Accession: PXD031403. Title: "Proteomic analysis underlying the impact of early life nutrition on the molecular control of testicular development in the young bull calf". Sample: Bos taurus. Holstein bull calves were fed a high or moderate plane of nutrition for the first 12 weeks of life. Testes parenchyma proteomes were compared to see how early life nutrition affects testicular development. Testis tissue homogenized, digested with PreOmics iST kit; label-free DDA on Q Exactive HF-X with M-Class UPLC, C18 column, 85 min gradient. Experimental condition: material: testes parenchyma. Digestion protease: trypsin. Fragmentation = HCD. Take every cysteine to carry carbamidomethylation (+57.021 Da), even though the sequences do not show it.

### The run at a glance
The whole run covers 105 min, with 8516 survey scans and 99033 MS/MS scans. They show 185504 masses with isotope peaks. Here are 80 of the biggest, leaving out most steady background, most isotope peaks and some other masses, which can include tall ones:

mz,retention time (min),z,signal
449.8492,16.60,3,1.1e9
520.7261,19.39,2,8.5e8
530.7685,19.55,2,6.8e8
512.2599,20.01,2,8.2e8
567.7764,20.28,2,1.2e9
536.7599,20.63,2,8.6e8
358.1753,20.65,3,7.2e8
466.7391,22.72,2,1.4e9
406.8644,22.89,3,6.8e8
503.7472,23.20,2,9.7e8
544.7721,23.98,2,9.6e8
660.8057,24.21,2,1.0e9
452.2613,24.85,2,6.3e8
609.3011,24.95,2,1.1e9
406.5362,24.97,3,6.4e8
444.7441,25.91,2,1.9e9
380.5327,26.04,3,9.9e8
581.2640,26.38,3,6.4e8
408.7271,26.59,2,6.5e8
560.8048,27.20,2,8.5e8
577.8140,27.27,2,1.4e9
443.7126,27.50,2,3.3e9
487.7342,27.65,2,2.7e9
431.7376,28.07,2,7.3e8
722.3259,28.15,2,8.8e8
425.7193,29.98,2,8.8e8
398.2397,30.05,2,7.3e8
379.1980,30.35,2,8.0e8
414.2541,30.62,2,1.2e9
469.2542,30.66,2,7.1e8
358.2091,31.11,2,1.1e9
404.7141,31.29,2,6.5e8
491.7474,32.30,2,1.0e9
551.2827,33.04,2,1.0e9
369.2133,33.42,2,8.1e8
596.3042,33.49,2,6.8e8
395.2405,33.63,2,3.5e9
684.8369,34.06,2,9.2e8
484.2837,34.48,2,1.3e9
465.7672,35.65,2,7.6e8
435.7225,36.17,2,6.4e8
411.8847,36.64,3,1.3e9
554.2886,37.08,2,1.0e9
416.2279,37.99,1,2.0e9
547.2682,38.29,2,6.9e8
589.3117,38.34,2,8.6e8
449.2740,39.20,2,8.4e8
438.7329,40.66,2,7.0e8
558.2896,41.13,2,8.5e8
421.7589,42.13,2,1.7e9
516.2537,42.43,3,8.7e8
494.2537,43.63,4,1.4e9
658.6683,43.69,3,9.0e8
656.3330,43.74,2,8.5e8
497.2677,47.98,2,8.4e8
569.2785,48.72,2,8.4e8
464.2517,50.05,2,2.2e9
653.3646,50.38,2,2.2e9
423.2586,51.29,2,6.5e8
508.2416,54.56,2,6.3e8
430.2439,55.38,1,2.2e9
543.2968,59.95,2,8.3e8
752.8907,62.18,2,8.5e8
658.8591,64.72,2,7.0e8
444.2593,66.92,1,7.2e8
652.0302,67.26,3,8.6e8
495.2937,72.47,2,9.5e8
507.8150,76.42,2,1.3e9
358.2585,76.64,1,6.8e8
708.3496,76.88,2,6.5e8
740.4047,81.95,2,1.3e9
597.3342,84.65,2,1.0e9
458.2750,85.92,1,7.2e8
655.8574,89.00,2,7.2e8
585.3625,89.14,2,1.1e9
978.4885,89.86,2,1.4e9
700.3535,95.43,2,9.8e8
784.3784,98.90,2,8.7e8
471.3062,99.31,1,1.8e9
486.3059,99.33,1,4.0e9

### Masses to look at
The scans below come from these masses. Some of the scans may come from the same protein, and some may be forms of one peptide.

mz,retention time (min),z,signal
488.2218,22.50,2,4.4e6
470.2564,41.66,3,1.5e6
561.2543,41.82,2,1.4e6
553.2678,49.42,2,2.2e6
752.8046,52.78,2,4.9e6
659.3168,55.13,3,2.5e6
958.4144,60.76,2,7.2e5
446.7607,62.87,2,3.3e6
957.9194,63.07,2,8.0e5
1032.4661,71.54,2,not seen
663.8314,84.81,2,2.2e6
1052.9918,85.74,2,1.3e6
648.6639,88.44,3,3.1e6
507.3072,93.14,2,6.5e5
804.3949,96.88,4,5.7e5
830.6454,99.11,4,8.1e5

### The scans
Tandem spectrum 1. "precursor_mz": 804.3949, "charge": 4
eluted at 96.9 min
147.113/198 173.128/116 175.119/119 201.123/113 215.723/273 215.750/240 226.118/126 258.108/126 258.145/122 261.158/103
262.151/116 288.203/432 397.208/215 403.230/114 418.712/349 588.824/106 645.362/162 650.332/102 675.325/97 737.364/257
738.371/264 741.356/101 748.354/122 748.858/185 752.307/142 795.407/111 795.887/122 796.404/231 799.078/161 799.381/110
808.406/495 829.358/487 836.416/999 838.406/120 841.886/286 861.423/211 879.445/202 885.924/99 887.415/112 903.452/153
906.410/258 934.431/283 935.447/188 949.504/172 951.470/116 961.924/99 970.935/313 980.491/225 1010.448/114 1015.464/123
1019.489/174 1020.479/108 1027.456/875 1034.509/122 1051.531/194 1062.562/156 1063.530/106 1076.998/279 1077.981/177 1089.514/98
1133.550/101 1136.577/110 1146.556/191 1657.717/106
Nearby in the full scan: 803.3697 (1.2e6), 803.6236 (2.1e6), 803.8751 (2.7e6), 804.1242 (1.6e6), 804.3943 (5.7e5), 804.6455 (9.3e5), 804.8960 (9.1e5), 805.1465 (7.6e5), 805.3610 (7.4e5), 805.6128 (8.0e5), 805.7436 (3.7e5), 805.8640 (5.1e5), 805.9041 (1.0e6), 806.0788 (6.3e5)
Matches:
1. DCFIVYQ[+0.9840]GHHGDVGAPIADVILPGAAYTEK | 75%
Protein: NADH-ubiquinone oxidoreductase 75 kDa subunit, mitochondrial (NDUFS1, P15690), if the peptide is right
Identified fragments: {"y1": 147.113, "y8": 836.416, "y8^2+": 418.712, "y9": 949.504, "b15": 1657.717, "b15^2+": 829.358, "b17^2+": 934.431, "b19^2+": 1027.456, "b20^2+": 1076.998, "b21^2+": 1133.550, "b28^3+": 980.491, "y2-H2O": 258.145, "int GAP": 226.118, "int PIAD": 397.208}

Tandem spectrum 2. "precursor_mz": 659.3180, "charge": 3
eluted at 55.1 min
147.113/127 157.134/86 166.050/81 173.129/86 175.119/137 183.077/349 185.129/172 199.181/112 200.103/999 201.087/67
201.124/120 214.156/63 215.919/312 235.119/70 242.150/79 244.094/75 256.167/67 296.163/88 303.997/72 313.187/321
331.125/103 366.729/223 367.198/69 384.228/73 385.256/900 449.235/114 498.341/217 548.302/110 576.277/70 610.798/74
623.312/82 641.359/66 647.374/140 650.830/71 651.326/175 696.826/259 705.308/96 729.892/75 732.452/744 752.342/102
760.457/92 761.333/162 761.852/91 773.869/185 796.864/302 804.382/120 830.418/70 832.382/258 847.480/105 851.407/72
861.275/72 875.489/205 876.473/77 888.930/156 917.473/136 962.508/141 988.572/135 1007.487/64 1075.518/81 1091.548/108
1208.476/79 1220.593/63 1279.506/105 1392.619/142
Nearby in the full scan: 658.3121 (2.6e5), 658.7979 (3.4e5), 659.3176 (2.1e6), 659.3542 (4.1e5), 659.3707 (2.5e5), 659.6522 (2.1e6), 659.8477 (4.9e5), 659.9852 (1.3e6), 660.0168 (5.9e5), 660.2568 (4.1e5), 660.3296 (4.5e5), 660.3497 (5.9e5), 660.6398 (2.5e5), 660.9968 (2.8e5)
Matches:
1. AQLAAEGDEEDDPHLPLR | 99%
Protein: Ubiquinol-cytochrome c reductase complex assembly factor 4 (UQCC4, Q1ECT8)
Identified fragments: {"y1": 175.119, "y3": 385.256, "y4": 498.341, "y6": 732.452, "y6^2+": 366.729, "y7": 847.480, "y8": 962.508, "y9": 1091.548, "y10": 1220.593, "y10^2+": 610.798, "y12^2+": 696.826, "y14^2+": 796.864, "y15^2+": 832.382, "y16^2+": 888.930, "b2": 200.103, "b3": 313.187, "b4": 384.228, "y13-H2O^2+": 752.342, "b2-NH3": 183.077, "b3-NH3": 296.163, "b4-NH3": 367.198, "b7-H2O": 623.312, "int LA-CO": 157.134, "int LA": 185.129, "int AE": 201.087, "int QL-CO": 214.156, "int PH": 235.119, "int QL": 242.150, "int LAA": 256.167}
Probable co-eluting peptide: SGGELDIVVTSNK/2 at m/z 659.85, with y1 147.113, b4 331.125, y4 449.235, y5 548.302, y6 647.374, y7 760.457, y8 875.489, y9 988.572

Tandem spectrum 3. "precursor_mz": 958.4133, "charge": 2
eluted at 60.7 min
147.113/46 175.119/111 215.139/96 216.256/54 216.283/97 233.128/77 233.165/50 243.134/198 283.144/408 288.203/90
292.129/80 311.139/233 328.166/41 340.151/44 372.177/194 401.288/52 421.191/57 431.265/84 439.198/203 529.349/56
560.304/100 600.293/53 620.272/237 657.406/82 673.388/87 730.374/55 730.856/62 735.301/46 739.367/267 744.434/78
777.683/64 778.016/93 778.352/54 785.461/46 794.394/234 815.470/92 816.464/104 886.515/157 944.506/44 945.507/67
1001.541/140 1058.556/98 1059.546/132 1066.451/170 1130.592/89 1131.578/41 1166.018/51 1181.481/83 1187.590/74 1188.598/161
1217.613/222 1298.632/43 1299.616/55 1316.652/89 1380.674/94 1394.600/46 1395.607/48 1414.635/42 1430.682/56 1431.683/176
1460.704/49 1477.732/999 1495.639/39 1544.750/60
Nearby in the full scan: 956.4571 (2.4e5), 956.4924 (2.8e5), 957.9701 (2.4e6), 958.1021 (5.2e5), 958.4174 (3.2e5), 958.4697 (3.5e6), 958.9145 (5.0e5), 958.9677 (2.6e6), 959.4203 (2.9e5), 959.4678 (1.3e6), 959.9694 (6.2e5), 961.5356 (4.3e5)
Matches:
1. FLCTGGVDPYADPN[+0.9840]TCK | 85%
Protein: Complement factor B (CFB, P81187)
Identified fragments: {"y1": 147.113, "y5": 620.272, "y6": 735.301, "y9": 1066.451, "y10": 1181.481, "y13": 1394.600, "y14": 1495.639, "b3": 421.191, "a2": 233.165, "y13 M+1": 1395.607}

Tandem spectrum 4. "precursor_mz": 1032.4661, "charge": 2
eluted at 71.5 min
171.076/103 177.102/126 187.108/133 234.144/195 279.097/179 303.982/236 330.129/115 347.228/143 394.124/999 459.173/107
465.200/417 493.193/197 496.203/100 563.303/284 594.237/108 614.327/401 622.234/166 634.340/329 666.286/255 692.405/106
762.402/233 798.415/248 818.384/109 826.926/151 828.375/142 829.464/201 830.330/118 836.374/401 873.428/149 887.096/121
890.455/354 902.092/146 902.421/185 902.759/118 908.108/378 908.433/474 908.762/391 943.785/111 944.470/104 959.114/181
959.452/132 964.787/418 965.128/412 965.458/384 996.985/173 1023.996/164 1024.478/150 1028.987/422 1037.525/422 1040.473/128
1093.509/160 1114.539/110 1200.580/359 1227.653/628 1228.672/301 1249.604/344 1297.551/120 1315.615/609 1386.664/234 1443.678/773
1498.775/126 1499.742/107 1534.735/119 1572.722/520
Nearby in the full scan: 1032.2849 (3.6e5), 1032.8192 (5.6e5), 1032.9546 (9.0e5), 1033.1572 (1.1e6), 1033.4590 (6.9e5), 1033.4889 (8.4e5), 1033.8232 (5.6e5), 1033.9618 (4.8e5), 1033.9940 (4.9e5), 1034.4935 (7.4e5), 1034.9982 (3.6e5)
Matches:
1. YDDVEGANYFQQASELSK | 99%
Protein: NADH-ubiquinone oxidoreductase 75 kDa subunit, mitochondrial (NDUFS1, P15690)
Identified fragments: {"y2": 234.144, "y3": 347.228, "y5": 563.303, "y6": 634.340, "y7": 762.402, "y8": 890.455, "y9": 1037.525, "y10": 1200.580, "b2": 279.097, "b3": 394.124, "b4": 493.193, "b5": 622.234, "y8-NH3": 873.428, "a4": 465.200, "a5": 594.237, "int DDV": 330.129, "int DDVE": 459.173}

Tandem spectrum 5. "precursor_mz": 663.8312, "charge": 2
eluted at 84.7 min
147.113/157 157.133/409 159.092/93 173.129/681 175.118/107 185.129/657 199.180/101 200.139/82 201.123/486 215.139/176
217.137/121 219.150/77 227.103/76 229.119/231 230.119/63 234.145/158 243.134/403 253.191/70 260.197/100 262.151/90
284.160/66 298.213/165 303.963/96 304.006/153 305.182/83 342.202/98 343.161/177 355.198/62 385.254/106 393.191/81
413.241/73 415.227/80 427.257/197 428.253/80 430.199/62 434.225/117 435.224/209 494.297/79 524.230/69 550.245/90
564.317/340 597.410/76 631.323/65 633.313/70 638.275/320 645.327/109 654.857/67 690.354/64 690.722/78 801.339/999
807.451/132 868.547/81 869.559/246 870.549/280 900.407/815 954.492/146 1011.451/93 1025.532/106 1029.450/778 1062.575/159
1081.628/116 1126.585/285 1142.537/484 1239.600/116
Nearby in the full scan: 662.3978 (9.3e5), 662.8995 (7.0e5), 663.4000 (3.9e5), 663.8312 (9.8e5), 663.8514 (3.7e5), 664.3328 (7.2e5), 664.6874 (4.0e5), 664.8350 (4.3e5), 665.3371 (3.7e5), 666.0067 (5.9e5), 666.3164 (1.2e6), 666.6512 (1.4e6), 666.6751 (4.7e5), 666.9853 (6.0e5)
Matches:
1. ALLEVYNMMSR | 99%
Protein: Complement factor B (CFB, P81187)
Identified fragments: {"y1": 175.118, "y2": 262.151, "y3": 393.191, "y4": 524.230, "y5": 638.275, "y6": 801.339, "y7": 900.407, "y8": 1029.450, "y9": 1142.537, "b2": 185.129, "b3": 298.213, "b4": 427.257, "a2": 157.133, "int LE-CO": 215.139, "int EV": 229.119, "int LE": 243.134, "int LEV": 342.202}
Probable co-eluting peptide: TVTAM[+15.9949]DVVYALK/2 at m/z 663.85, with y1 147.113, b2 201.123, y2 260.197, y4 494.297, y8 954.492, y9 1025.532, y10 1126.585

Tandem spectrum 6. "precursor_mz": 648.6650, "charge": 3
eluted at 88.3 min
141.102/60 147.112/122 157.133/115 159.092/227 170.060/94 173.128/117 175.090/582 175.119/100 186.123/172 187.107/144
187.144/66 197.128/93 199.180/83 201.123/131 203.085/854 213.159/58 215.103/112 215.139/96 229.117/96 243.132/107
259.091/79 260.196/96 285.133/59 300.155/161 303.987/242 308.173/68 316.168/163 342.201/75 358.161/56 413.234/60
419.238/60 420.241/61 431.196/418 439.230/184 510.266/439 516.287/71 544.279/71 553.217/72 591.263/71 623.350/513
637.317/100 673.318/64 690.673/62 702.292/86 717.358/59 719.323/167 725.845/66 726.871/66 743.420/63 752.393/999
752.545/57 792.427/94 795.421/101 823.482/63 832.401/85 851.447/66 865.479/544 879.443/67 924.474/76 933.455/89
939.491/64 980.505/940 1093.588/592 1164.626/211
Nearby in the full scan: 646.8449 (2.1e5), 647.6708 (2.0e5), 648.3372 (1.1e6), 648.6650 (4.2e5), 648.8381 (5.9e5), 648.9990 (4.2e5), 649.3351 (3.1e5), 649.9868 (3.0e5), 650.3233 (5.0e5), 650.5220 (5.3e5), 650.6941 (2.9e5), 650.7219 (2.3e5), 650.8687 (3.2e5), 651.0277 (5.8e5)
Matches:
1. WGTFSNLWEHNQAIIK | 50%
2. LGHILEEFATLQDEAEK at M+1 | 20%
Protein: Endothelin-converting enzyme 1 (ECE1, P42891), if the peptide is right
Identified fragments for the first candidate: {"y1": 147.112, "y2": 260.196, "y3^2+": 187.144, "y7": 823.482, "y12^2+": 726.871, "y15^2+": 879.443, "imm. W": 159.092}
Probable co-eluting peptide: MALDIEIATYR/2 at m/z 648.34, with y1 175.119, b2 203.085, b3 316.168, b4 431.196, y3 439.230, y4 510.266, b5 544.279, y5 623.350, b6 673.318, y6 752.393, y7 865.479, y8 980.505, y9 1093.588, y10 1164.626

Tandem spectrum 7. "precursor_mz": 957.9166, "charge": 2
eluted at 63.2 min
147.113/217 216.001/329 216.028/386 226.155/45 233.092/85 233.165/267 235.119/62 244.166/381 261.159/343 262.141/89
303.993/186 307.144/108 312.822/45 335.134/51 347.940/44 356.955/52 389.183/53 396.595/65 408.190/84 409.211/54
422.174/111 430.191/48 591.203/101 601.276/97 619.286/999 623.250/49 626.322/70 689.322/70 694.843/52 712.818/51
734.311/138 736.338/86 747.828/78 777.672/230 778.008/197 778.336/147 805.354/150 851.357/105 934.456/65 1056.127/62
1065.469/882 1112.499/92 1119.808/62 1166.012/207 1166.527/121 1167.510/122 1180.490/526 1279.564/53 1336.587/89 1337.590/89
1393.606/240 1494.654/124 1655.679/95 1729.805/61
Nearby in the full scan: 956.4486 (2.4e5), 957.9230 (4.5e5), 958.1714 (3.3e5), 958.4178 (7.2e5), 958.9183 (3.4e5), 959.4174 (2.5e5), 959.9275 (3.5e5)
Compared with scan 3, the neutral mass is about 0.99 Da lighter. The peaks in common include that scan's y1. Moved by the same mass: that scan's y5 to 619.286, y6 to 734.311, y9 to 1065.469, y10 to 1180.490, y14 to 1494.654.
Matches:
1. FLCTGGVDPYADPNTCK | 90%
Protein: Complement factor B (CFB, P81187)
Identified fragments: {"y1": 147.113, "y2": 307.144, "y3": 408.190, "y5": 619.286, "y6": 734.311, "y7": 805.354, "y9": 1065.469, "y10": 1180.490, "y11": 1279.564, "y12": 1336.587, "y14": 1494.654, "y14^2+": 747.828, "b2": 261.159, "b13": 1393.606, "y5-H2O": 601.276, "a2": 233.165, "y12 M+1": 1337.590}

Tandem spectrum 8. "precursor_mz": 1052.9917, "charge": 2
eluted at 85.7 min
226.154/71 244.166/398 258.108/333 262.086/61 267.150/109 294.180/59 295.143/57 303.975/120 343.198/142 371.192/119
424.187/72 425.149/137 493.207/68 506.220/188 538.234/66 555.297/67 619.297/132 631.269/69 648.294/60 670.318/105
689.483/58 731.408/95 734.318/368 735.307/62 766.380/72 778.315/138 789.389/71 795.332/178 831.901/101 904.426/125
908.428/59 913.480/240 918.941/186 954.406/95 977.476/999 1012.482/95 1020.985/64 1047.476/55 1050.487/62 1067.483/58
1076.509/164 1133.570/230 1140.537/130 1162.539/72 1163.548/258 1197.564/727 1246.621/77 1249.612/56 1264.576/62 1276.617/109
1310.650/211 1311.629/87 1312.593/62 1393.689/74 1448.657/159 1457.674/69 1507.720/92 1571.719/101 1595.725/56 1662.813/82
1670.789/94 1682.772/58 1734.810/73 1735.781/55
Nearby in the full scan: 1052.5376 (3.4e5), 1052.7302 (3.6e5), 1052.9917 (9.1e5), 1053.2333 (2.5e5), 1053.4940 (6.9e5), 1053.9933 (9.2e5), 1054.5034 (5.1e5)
Matches:
1. ADAIYNM[+15.9949]IGYPNFIM[+15.9949]DPK | 99%
Protein: Endothelin-converting enzyme 1 (ECE1, P42891)
Identified fragments: {"y2": 244.166, "y4": 506.220, "y6": 766.380, "y8": 977.476, "y9": 1140.537, "y10": 1197.564, "y11": 1310.650, "y12": 1457.674, "y13": 1571.719, "b3": 258.108, "b4": 371.192, "b6": 648.294, "b7": 795.332, "b8": 908.428, "y2-H2O": 226.154, "y8-CH4SO": 913.480, "y12-CH4SO": 1393.689, "y13-CH4SO": 1507.720, "y14-CH4SO": 1670.789, "b6-NH3": 631.269, "b7-NH3": 778.315, "a4": 343.198, "prec-CH4SO^2+": 1020.985, "int NM[+15.9949]": 262.086, "int YNM[+15.9949]": 425.149, "int IYNM[+15.9949]": 538.234, "int PNFIM[+15.9949]D": 734.318}

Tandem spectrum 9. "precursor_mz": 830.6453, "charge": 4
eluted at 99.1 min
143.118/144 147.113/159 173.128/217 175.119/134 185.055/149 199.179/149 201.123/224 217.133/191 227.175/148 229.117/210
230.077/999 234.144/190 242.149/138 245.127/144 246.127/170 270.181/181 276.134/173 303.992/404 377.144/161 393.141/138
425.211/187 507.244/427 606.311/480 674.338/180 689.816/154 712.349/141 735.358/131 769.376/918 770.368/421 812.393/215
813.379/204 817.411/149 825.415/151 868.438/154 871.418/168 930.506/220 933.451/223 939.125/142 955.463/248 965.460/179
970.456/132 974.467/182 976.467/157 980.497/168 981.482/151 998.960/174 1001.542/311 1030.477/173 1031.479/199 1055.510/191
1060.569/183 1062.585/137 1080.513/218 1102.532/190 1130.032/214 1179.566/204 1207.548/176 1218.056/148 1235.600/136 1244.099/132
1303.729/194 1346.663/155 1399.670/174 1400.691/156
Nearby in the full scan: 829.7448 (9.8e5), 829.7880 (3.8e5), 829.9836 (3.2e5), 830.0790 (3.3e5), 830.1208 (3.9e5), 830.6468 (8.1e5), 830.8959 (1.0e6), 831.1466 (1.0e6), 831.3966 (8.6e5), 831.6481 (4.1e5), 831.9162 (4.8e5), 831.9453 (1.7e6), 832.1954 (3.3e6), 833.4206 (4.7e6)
Matches:
1. DNFQDTLQVVTSHYHTSPFFSVYVSADSK | 99%
Protein: Endothelin-converting enzyme 1 (ECE1, P42891)
Identified fragments: {"y1": 147.113, "y2": 234.144, "y5": 507.244, "y6": 606.311, "y7": 769.376, "y8": 868.438, "y9": 955.463, "y10": 1102.532, "y12": 1346.663, "y19^2+": 1080.513, "y20^2+": 1130.032, "y21^2+": 1179.566, "y25^3+": 939.125, "b2": 230.077, "b3": 377.144, "y25-NH3^2+": 1399.670, "b21-NH3^2+": 1218.056, "int VTSH": 425.211}

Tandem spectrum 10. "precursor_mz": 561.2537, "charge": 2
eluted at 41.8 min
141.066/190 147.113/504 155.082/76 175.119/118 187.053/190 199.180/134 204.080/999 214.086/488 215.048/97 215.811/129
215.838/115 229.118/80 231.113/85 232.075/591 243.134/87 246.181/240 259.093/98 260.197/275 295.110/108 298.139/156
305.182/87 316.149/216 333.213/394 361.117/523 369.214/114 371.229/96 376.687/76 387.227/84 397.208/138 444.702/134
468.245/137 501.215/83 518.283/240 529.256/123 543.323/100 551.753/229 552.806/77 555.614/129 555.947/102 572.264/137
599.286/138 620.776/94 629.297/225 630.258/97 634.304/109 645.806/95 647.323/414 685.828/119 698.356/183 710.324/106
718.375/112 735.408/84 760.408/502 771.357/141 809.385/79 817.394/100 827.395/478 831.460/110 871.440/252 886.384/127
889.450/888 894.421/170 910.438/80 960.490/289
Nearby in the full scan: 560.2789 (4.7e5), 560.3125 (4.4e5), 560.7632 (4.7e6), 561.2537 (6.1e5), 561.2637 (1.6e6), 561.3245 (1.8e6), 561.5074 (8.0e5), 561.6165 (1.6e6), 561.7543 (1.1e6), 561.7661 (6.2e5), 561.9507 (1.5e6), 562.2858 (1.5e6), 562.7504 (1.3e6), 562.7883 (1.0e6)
Matches:
1. FM[+15.9949]EVMYGTK | 90%
Protein: Endothelin-converting enzyme 1 (ECE1, P42891)
Identified fragments: {"y1": 147.113, "y3": 305.182, "y4": 468.245, "y5": 599.286, "y6": 698.356, "y7": 827.395, "b2": 295.110, "y7-H2O": 809.385, "y8-CH4SO": 910.438, "b2-CH4SO": 231.113, "prec-CH4SO^2+": 529.256}
Probable co-eluting peptide: CAELEEELK/2 at m/z 560.76, with b2 232.075, y2 260.197, b3 361.117, y4 518.283, y5 647.323, y6 760.408, y7 889.450, y8 960.490

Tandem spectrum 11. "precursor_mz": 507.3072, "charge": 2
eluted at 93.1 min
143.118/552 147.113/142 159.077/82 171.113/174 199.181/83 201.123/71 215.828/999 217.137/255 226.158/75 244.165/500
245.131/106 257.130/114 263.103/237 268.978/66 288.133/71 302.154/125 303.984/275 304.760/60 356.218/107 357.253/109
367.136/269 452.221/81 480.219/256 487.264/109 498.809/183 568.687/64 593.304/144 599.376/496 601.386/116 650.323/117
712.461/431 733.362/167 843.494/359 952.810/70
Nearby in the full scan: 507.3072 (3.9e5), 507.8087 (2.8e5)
Matches:
1. GLMILELPK | 99%
Protein: Nucleoporin 88 (NUP88, F6R672)
Identified fragments: {"y1": 147.113, "y2": 244.165, "y3": 357.253, "y5": 599.376, "y6": 712.461, "y7": 843.494, "b2": 171.113, "b3": 302.154, "a2": 143.118, "int LM-CO": 217.137, "int LM": 245.131, "int ILE": 356.218}

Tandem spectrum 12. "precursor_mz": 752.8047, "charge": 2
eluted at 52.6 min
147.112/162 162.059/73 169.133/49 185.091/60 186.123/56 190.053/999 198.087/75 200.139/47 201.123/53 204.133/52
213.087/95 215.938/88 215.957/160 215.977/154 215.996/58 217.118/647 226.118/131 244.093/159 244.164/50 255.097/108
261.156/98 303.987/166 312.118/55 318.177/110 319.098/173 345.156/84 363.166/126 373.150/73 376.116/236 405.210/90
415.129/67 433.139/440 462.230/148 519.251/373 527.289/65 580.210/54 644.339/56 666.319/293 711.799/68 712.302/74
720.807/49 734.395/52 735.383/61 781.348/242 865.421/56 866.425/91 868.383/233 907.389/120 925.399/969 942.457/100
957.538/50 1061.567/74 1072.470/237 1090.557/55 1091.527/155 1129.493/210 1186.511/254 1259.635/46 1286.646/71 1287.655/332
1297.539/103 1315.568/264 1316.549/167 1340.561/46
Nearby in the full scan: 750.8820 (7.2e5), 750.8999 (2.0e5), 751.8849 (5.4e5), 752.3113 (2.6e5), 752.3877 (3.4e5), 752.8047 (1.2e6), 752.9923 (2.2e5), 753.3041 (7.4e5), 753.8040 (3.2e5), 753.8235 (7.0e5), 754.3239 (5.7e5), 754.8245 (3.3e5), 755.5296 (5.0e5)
Matches:
1. [+42.0106]-M[+15.9949]EGGFGSDFGGSGGGK | 99%
Protein: Mitochondrial import inner membrane translocase subunit (TIMM13, A1A4M0)
Identified fragments: {"y1": 147.112, "y2": 204.133, "y3": 261.156, "y4": 318.177, "y5": 405.210, "y6": 462.230, "y7": 519.251, "y8": 666.319, "y9": 781.348, "y10": 868.383, "y11": 925.399, "y12": 1072.470, "y13": 1129.493, "y14": 1186.511, "y15": 1315.568, "b1": 190.053, "b2": 319.098, "b3": 376.116, "b4": 433.139, "b5": 580.210, "y2-H2O": 186.123, "y11-H2O": 907.389, "y15-H2O": 1297.539, "b2-CH4SO": 255.097, "b3-CH4SO": 312.118, "b4-H2O": 415.129, "a1": 162.059, "prec-CH4SO^2+": 720.807, "int EGG": 244.093}

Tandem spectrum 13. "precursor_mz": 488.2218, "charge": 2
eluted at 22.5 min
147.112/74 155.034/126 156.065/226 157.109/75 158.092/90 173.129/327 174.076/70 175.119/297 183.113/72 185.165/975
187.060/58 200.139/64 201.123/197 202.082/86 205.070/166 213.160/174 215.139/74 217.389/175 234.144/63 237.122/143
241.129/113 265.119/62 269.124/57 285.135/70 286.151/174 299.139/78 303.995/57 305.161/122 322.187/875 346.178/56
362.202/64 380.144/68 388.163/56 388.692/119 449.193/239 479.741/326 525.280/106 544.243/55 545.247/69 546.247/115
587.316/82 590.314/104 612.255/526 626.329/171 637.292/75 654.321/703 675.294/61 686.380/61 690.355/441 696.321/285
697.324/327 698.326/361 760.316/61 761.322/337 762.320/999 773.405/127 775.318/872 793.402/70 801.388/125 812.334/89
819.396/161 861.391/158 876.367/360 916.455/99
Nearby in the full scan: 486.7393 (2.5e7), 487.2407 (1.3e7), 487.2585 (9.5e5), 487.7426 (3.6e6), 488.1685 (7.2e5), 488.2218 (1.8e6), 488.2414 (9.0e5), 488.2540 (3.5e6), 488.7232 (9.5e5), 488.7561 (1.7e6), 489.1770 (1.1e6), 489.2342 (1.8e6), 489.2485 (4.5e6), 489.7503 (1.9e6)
Matches:
1. VTYYCNR | 99%
Protein: Complement factor B (CFB, P81187)
Identified fragments: {"y1": 175.119, "y3": 449.193, "y4": 612.255, "y5": 775.318, "y5^2+": 388.163, "y6": 876.367, "b2": 201.123, "y1-H2O": 157.109, "y1-NH3": 158.092, "b2-H2O": 183.113, "b3-H2O": 346.178, "a2": 173.129}
Probable co-eluting peptide: REPAAEFR/2 at m/z 488.26, with b2 286.151, y2 322.187, b5 525.280, b6 654.321, y6 690.355, b7 801.388, y7 819.396

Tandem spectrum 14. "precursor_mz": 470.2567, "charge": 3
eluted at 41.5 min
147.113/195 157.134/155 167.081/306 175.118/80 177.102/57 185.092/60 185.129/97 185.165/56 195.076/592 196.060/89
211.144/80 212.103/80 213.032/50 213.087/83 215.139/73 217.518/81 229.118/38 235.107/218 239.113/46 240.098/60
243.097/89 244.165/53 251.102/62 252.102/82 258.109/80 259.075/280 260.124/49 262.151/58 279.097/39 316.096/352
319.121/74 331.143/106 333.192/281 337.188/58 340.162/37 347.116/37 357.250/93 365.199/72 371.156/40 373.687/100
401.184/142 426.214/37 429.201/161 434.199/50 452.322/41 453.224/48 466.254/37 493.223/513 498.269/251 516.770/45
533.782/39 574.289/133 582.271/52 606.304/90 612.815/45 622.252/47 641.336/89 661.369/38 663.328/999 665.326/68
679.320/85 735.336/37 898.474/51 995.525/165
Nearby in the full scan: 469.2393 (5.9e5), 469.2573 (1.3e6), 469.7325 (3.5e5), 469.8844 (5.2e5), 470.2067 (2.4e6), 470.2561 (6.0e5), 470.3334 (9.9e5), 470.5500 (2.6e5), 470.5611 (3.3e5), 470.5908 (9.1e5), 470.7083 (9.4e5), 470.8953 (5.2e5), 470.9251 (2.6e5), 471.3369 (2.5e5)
Matches:
1. LAGTAPSGIHLESR | 90%
Protein: Solute carrier family 52, riboflavin transporter, member 3 (SLC52A3, Q5E9R1)
Identified fragments: {"y1": 175.118, "y2": 262.151, "y5": 641.336, "y8": 898.474, "y9": 995.525, "y9^2+": 498.269, "y10^2+": 533.782, "y12^2+": 612.815, "b2": 185.129, "a2": 157.134}

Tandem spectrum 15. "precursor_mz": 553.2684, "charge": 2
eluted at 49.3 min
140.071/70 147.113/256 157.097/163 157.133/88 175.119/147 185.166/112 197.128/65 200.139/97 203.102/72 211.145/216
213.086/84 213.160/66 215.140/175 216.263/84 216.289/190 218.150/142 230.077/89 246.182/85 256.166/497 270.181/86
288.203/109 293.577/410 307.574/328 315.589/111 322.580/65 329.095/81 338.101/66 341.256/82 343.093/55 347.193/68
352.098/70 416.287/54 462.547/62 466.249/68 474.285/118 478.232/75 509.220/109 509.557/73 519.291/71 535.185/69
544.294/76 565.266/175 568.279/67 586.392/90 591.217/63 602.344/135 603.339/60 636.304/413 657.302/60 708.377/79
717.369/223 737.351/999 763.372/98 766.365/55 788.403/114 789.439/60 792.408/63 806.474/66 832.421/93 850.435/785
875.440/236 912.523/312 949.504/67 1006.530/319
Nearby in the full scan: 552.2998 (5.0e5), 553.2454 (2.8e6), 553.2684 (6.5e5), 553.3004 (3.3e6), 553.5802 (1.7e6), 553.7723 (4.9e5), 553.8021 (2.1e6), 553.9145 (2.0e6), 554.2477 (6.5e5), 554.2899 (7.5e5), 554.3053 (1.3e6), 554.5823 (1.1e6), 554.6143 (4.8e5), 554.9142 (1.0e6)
Matches:
1. ETSADQWLR | 90%
Protein: Ubiquinol-cytochrome c reductase complex assembly factor 4 (UQCC4, Q1ECT8)
Identified fragments: {"y1": 175.119, "y2": 288.203, "y3": 474.285, "y4": 602.344, "y5": 717.369, "y6": 788.403, "y7": 875.440, "b2-H2O": 213.086, "a2": 203.102}
Probable co-eluting peptide: VGVLTASMEAK/2 at m/z 553.30, with y1 147.113, b2 157.097, y2 218.150, b3 256.166, y3 347.193, y4 478.232, y5 565.266, y6 636.304, y7 737.351, y8 850.435, y9 949.504, y10 1006.530

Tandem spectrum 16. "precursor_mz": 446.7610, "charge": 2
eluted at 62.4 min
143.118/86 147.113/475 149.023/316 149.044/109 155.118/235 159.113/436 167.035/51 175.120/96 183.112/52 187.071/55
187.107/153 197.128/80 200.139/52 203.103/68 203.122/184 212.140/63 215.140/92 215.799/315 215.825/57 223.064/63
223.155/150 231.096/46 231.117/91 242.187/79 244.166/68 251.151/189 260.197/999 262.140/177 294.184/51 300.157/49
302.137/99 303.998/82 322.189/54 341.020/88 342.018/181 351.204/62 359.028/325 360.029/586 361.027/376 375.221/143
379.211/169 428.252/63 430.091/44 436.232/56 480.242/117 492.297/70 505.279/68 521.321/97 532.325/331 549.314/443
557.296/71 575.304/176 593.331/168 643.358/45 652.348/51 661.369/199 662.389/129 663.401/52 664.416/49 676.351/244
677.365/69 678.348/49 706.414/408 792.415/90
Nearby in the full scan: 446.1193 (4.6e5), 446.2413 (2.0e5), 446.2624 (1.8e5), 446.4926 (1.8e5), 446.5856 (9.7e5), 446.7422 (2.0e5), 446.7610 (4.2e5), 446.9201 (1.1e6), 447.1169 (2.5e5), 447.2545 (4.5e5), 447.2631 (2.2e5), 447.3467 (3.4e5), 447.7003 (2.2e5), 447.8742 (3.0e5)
Matches:
1. SVILEGFK | 99%
Protein: Structural maintenance of chromosomes protein (SMC2, F1MY41)
Identified fragments: {"y1": 147.113, "y2": 294.184, "y3": 351.204, "y4": 480.242, "y5": 593.331, "y6": 706.414, "b2": 187.107, "a2": 159.113}

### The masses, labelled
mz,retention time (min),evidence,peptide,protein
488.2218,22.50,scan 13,VTYYCNR,CFB
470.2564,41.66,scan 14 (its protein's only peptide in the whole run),LAGTAPSGIHLESR,SLC52A3 (rests on one peptide)
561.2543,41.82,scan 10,FM[+15.9949]EVMYGTK,ECE1
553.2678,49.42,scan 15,ETSADQWLR,UQCC4
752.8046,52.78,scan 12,[+42.0106]-M[+15.9949]EGGFGSDFGGSGGGK,TIMM13
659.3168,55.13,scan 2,AQLAAEGDEEDDPHLPLR,UQCC4
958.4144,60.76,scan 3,FLCTGGVDPYADPN[+0.9840]TCK,CFB
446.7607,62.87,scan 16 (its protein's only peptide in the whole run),SVILEGFK,SMC2 (rests on one peptide)
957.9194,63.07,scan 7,FLCTGGVDPYADPNTCK,CFB
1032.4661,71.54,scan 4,YDDVEGANYFQQASELSK,NDUFS1
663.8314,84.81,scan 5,ALLEVYNMMSR,CFB
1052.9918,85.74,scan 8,ADAIYNM[+15.9949]IGYPNFIM[+15.9949]DPK,ECE1
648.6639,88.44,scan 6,WGTFSNLWEHNQAIIK (uncertain),"ECE1, if the peptide is right"
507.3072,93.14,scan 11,GLMILELPK,NUP88
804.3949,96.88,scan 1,DCFIVYQ[+0.9840]GHHGDVGAPIADVILPGAAYTEK (uncertain),"NDUFS1, if the peptide is right"
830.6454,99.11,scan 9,DNFQDTLQVVTSHYHTSPFFSVYVSADSK,ECE1

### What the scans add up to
- Scans 2 and 15: 2 peptides of Ubiquinol-cytochrome c reductase complex assembly factor 4 (UQCC4, Q1ECT8). These scans cover residues 36-53 and 100-108 of its 135 residues.
- Scans 3, 5, 7 and 13: 3 peptides of Complement factor B (CFB, P81187). These scans cover residues 187-193, 358-368 and 680-696 of its 761 residues.
- Scans 8, 9 and 10: 3 peptides of Endothelin-converting enzyme 1 (ECE1, P42891). These scans cover residues 202-230, 401-409 and 481-498 of its 754 residues. Scan 6 may belong here too.